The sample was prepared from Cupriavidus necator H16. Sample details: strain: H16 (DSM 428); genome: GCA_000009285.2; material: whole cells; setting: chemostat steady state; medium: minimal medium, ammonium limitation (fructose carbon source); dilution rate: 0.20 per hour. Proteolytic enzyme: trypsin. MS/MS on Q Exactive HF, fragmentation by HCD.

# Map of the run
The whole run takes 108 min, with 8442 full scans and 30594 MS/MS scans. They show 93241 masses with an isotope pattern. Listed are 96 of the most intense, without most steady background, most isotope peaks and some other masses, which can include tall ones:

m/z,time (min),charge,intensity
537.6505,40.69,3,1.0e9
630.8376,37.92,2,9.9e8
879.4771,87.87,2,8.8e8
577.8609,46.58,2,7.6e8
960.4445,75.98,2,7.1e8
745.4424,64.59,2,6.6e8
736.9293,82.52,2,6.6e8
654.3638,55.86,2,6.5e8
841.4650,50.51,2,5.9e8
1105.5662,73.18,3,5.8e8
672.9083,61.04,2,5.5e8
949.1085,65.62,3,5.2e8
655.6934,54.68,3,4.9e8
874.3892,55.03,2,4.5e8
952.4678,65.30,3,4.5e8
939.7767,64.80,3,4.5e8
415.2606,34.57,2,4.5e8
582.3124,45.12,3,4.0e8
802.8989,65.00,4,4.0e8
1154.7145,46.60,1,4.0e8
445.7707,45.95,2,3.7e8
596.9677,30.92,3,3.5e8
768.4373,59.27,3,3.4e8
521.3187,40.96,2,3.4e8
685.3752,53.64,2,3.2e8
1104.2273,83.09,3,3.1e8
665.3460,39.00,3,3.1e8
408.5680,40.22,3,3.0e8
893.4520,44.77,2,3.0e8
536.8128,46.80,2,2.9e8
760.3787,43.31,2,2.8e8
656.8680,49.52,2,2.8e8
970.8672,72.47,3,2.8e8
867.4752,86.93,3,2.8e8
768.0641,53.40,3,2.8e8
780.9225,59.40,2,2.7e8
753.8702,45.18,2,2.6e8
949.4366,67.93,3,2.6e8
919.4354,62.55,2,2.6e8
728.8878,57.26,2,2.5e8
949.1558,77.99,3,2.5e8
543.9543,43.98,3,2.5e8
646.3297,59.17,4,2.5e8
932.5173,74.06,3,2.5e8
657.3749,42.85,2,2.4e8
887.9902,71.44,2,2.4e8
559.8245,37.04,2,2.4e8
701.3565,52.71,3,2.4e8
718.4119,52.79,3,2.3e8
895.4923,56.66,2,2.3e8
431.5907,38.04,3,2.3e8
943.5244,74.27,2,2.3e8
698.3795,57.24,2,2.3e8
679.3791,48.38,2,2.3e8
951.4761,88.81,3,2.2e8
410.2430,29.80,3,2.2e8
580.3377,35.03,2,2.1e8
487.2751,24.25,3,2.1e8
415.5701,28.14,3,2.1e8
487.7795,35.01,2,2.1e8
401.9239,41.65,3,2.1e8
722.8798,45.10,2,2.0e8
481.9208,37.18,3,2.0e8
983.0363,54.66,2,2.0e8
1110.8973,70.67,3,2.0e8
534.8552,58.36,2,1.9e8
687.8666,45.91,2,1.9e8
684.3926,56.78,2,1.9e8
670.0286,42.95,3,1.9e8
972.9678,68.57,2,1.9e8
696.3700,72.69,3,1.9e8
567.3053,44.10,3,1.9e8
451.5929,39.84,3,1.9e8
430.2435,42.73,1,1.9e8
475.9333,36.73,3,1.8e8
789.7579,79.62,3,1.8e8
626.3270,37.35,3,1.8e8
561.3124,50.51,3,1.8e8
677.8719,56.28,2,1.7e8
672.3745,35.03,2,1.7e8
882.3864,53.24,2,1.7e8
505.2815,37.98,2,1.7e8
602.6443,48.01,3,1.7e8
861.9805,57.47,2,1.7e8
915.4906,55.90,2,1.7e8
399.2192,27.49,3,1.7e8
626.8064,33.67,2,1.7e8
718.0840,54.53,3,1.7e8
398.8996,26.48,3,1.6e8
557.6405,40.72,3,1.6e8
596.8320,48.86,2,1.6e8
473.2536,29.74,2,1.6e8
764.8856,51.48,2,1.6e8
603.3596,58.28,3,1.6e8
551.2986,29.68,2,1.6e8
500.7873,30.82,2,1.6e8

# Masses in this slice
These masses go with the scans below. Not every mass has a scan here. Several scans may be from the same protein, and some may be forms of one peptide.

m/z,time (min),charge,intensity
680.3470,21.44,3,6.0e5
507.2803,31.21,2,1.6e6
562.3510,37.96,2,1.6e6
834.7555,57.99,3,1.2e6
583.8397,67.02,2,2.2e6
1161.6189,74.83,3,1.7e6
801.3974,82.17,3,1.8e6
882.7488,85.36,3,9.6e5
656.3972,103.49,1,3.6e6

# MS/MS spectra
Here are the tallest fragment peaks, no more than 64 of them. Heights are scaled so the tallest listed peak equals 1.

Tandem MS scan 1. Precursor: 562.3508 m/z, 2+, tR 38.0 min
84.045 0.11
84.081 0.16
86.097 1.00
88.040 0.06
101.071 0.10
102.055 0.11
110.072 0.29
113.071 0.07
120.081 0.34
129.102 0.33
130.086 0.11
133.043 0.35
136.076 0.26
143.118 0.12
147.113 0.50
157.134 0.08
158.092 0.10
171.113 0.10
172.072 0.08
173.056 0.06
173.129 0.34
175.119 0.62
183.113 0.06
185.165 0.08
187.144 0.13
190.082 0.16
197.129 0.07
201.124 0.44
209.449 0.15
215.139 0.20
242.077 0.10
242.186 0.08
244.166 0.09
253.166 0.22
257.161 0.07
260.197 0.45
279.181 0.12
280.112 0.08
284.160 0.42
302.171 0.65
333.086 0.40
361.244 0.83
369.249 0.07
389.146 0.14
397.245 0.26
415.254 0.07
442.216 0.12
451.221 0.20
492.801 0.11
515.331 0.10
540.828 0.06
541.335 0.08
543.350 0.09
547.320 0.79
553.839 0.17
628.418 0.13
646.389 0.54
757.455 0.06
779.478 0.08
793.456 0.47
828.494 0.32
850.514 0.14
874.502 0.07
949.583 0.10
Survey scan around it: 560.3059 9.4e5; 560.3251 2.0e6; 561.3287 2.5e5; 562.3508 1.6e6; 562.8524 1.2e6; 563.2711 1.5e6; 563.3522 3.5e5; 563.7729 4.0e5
Peak assignments: 84.045 (immonium E-H2O); 86.097 (immonium L/I); 102.055 (immonium E); 158.092 (y1-NH3); 175.119 (y1); 215.139 (a2); 257.161 (y2-NH3); 553.839 (precursor-NH3++); 779.478 (b7); 850.514 (b8); 949.583 (b9)
Hits:
* LEARVLPAVR [favoured, 80%]
* IEARVLPAVR [outside chance, 10%]
Mass alone cannot separate the I and L versions.
Protein: Metallophosphatase family protein (PHG291, Q7WX51)
Further peaks fit a co-eluting peptide: DGC[Carbamidomethyl]FVGTLTR [z=2] - 173.056 (b2); 333.086 (b3); 547.320 (y5); 646.389 (y6); 793.456 (y7)

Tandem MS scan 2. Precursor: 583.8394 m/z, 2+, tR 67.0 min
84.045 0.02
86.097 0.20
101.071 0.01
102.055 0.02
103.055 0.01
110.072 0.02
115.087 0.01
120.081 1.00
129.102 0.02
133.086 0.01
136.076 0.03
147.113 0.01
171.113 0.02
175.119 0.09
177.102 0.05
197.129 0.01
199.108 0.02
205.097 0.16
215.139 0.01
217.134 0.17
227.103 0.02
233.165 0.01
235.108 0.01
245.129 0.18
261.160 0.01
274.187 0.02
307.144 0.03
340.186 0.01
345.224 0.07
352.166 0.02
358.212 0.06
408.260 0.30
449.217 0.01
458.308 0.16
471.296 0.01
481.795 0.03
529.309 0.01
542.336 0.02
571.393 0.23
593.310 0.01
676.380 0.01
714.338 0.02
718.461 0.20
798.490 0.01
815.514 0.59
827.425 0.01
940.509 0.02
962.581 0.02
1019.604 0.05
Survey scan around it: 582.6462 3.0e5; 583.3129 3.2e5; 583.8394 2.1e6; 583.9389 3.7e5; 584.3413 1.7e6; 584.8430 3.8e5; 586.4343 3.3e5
Peak assignments: 86.097 (immonium L/I); 120.081 (immonium F); 171.113 (AV internal); 175.119 (y1); 177.102 (a2); 205.097 (b2); 217.134 (FP-CO internal); 233.165 (FI-CO internal); 245.129 (FP internal); 261.160 (FI internal); 274.187 (y2); 345.224 (y3); 352.166 (b3); 358.212 (PFI internal); 408.260 (y7++); 449.217 (b4); 458.308 (y4); 471.296 (PFIL internal); 481.795 (y8++); 542.336 (PFILA internal); 571.393 (y5); 718.461 (y6); 798.490 (y7-NH3); 815.514 (y7); 962.581 (y8); 1019.604 (y9)
Hits:
* FGFPFILAVR [secure, 99%]
Protein: 2-oxo-4-hydroxy-4-carboxy-5-ureidoimidazoline decarboxylase (URAD, A0A1K0J6S4)

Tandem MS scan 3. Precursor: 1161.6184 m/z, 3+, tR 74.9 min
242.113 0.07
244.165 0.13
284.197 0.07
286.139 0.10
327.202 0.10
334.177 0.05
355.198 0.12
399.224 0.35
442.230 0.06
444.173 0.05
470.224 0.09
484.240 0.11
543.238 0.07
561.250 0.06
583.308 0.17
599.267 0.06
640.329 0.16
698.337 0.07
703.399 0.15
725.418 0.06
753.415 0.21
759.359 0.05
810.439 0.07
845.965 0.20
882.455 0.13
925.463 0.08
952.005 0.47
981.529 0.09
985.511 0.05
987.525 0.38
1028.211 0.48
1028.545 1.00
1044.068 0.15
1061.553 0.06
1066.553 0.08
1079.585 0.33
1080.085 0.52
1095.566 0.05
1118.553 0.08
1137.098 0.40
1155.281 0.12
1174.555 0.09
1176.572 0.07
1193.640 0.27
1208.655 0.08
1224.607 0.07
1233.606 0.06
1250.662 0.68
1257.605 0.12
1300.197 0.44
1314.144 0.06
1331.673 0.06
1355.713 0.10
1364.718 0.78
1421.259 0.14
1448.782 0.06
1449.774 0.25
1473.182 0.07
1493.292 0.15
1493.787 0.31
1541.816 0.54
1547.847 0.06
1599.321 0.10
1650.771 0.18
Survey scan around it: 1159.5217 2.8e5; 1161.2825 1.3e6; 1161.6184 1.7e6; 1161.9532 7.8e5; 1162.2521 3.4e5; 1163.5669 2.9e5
Peak assignments: 242.113 (PSG internal); 284.197 (b3); 286.139 (GID internal); 327.202 (VNL internal); 355.198 (PSGI internal); 399.224 (b4); 442.230 (VNLD internal); 484.240 (PSGIE internal); 583.308 (b6); 640.329 (b7); 703.399 (y12++); 725.418 (a8); 753.415 (b8); 810.439 (y14++); 845.965 (y15++); 882.455 (b9); 952.005 (y17++); 981.529 (b10); 987.525 (y18++); 1044.068 (y19++); 1066.553 (y30+++); 1079.585 (y20++); 1080.085 (y20++ M+1); 1095.566 (b11); 1137.098 (y21++); 1155.281 (precursor-NH3+++); 1193.640 (y22++); 1208.655 (b12); 1250.662 (y23++); 1300.197 (y24++); 1355.713 (y25-H2O++); 1364.718 (y25++); 1421.259 (y26++); 1449.774 (y27++); 1493.292 (y28++); 1493.787 (y28++ M+1); 1541.816 (y29++); 1599.321 (y30++)
Hits:
* LGIDPSGIEVNLDALAPDAVDRANQVLTSTLFR picked at isotope +2 [secure, 99%]
Protein: Uncharacterized protein (E6A55_29470, A0AAE5ZJM4)

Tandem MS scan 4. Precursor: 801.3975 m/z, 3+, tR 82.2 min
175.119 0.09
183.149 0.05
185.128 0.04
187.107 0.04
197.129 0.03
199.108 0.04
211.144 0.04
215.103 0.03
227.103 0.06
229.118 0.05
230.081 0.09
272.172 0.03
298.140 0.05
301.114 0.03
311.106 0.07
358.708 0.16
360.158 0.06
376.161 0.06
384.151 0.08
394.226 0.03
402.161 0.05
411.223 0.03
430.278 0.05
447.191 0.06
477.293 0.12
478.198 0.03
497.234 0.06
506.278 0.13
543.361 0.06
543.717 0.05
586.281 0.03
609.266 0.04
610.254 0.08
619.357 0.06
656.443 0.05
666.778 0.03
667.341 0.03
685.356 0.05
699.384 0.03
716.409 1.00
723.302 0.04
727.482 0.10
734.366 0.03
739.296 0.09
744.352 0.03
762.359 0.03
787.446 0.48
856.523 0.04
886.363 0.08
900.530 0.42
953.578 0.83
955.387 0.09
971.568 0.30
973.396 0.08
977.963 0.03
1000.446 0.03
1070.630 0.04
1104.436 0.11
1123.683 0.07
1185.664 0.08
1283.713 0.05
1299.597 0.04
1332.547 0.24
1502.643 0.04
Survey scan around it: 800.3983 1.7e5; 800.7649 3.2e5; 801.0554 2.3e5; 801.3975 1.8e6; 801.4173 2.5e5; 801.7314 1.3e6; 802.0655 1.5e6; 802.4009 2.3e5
Peak assignments: no assignments
Hits: no reliable match
Part of the spectrum fits: DGQTIAVGGFGLC[Carbamidomethyl]GIPEALIAALR [z=3] - 175.119 (y1); 301.114 (b3); 402.161 (b4); 430.278 (y4); 543.361 (y5); 586.281 (b6); 656.443 (y6); 685.356 (b7); 727.482 (y7); 856.523 (y8); 953.578 (y9); 1123.683 (y11); 1283.713 (y12)

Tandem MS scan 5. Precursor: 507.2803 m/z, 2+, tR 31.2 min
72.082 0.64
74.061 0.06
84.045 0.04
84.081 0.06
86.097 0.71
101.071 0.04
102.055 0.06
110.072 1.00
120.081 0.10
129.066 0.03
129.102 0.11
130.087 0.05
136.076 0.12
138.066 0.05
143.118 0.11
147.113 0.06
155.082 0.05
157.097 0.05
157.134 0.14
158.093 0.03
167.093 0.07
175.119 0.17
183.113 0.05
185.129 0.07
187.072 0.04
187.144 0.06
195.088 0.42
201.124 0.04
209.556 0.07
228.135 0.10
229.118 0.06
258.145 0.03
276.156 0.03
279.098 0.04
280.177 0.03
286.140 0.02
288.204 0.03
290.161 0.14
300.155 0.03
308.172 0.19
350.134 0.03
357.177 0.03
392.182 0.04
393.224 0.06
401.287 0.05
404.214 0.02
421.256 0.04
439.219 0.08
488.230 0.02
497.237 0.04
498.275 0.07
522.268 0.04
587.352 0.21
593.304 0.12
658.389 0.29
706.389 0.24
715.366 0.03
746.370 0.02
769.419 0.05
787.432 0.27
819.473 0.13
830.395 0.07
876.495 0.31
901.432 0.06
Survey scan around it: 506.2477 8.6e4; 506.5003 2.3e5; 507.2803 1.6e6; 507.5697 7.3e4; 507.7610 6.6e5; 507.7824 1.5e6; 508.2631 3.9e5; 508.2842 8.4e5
Peak assignments: 84.045 (immonium E-H2O); 86.097 (immonium L/I); 102.055 (immonium E); 110.072 (immonium H); 120.081 (immonium F); 157.134 (IA-CO internal); 158.093 (y1-NH3); 167.093 (a2); 175.119 (y1); 185.129 (IA internal); 195.088 (b2); 280.177 (a3); 290.161 (b3-H2O); 308.172 (b3); 393.224 (y3); 421.256 (b4); 498.275 (precursor-H2O++); 522.268 (y4); 593.304 (y5); 706.389 (y6); 819.473 (y7); 876.495 (y8)
Hits:
* HGIIAEFAR [secure, 99%]
Protein: 2-oxo-4-hydroxy-4-carboxy-5-ureidoimidazoline decarboxylase (URAD, A0A1K0J6S4)
Further peaks fit a co-eluting peptide: AGVEAGEIIR [z=2] - 129.066 (b2); 228.135 (b3); 288.204 (y2); 357.177 (b4); 401.287 (y3); 587.352 (y5); 658.389 (y6); 787.432 (y7)

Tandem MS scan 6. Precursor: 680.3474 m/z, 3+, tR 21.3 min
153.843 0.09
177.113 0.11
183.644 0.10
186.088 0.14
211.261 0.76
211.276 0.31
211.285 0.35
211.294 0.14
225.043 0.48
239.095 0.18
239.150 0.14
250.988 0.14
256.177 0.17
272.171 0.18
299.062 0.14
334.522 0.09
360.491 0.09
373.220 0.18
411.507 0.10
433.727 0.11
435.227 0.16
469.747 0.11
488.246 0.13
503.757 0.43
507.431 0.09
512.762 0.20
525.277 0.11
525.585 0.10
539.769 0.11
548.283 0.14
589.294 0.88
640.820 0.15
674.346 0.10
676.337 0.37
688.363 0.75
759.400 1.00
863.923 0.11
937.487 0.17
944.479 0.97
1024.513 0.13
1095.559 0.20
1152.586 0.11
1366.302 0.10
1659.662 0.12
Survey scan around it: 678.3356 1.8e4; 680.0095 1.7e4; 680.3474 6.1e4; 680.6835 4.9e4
Peak assignments: 186.088 (GQ internal); 239.150 (b2-NH3); 256.177 (b2); 272.171 (y2); 373.220 (y3); 433.727 (b10++); 435.227 (y8-H2O++); 488.246 (y4); 503.757 (b12-H2O++); 512.762 (b12++); 539.769 (b13-NH3++); 548.283 (b13++); 589.294 (y5); 640.820 (b15++); 674.346 (precursor-H2O+++); 676.337 (b16++); 688.363 (y6); 759.400 (y7); 937.487 (b11); 944.479 (y9); 1024.513 (b12); 1095.559 (b13)
Hits:
* VRPPGGASGSASAGQAVTDTPR [secure, 99%]
Protein: LysM peptidoglycan-binding domain-containing protein (H16_A1170, Q0KCG0)

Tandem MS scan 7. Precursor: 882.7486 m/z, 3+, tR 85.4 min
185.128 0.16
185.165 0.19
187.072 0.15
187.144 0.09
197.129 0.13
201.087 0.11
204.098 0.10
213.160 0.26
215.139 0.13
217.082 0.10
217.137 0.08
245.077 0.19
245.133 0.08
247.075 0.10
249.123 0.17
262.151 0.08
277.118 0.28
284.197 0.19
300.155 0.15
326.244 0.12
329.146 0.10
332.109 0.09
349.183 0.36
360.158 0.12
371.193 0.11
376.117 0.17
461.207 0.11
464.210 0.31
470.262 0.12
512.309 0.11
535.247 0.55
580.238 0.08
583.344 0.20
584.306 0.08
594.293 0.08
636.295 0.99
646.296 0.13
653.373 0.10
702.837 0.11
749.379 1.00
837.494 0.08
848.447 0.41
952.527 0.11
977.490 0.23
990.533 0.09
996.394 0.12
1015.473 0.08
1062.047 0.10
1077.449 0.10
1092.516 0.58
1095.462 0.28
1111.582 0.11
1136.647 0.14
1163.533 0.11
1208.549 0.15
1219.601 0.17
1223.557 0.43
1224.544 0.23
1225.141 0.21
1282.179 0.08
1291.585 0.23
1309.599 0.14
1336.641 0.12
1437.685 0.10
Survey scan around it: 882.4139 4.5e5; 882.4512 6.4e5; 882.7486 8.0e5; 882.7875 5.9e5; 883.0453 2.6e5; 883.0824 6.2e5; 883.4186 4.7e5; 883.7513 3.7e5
Peak assignments: no assignments
Hits: unidentified

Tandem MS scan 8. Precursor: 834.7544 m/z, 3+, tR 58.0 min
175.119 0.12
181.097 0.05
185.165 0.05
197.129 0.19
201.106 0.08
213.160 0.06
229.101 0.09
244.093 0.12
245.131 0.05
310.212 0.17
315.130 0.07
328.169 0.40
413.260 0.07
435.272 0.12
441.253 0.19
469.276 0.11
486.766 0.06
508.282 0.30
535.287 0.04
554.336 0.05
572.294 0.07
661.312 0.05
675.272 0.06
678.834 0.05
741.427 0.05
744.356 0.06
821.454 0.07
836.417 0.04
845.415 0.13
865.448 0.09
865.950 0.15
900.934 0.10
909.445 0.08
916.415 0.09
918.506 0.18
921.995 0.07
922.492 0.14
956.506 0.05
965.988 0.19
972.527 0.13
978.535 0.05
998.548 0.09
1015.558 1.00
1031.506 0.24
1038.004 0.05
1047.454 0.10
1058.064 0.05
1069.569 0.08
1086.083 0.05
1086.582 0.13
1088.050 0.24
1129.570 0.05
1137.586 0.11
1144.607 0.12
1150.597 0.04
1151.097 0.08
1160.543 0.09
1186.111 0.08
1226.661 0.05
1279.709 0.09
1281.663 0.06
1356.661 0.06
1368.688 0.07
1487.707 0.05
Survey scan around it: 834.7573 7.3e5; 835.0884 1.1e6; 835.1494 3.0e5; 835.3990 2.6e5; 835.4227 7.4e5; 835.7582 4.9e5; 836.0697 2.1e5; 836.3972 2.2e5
Peak assignments: 175.119 (y1); 185.165 (VL-CO internal); 197.129 (PV internal); 201.106 (a2); 213.160 (VL internal); 229.101 (b2); 245.131 (LM internal); 310.212 (PVL internal); 328.169 (b3); 413.260 (a4); 435.272 (y3); 441.253 (b4); 508.282 (y9++); 554.336 (PVLML internal); 572.294 (b5); 744.356 (b13++); 821.454 (y7); 836.417 (y15-H2O++); 845.415 (y15++); 900.934 (y16-NH3++); 909.445 (y16++); 918.506 (y8); 965.988 (y17++); 1015.558 (y9); 1031.506 (y18++); 1088.050 (y19++); 1137.586 (y20++); 1144.607 (y10); 1186.111 (y21++); 1281.663 (y11); 1368.688 (y12); 1487.707 (b13)
Hits:
* MPVLMLQGTYSHEPPGTLDLFR [secure, 99%]
Protein: Metallophosphatase family protein (PHG291, Q7WX51)

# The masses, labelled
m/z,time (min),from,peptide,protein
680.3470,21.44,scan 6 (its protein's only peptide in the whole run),VRPPGGASGSASAGQAVTDTPR,LysM peptidoglycan-binding domain-containing protein (Q0KCG0) (rests on one peptide)
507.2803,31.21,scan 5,HGIIAEFAR,URAD
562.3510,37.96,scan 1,LEARVLPAVR (I or L uncertain),PHG291
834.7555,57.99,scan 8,MPVLMLQGTYSHEPPGTLDLFR,PHG291
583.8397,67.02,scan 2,FGFPFILAVR,URAD
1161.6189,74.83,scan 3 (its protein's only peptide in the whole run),LGIDPSGIEVNLDALAPDAVDRANQVLTSTLFR picked at isotope +2,Uncharacterized protein (A0AAE5ZJM4) (rests on one peptide)
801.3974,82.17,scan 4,unknown,-
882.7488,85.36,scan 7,unknown,-
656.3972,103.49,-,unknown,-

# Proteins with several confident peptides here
- Scans 1 and 8: 2 peptides of Metallophosphatase family protein (PHG291, Q7WX51). These scans cover residues 77-98 and 353-362 of its 486 residues.
- Scans 2 and 5: 2 peptides of 2-oxo-4-hydroxy-4-carboxy-5-ureidoimidazoline decarboxylase (URAD, A0A1K0J6S4). These scans cover residues 119-128 and 133-141 of its 172 residues.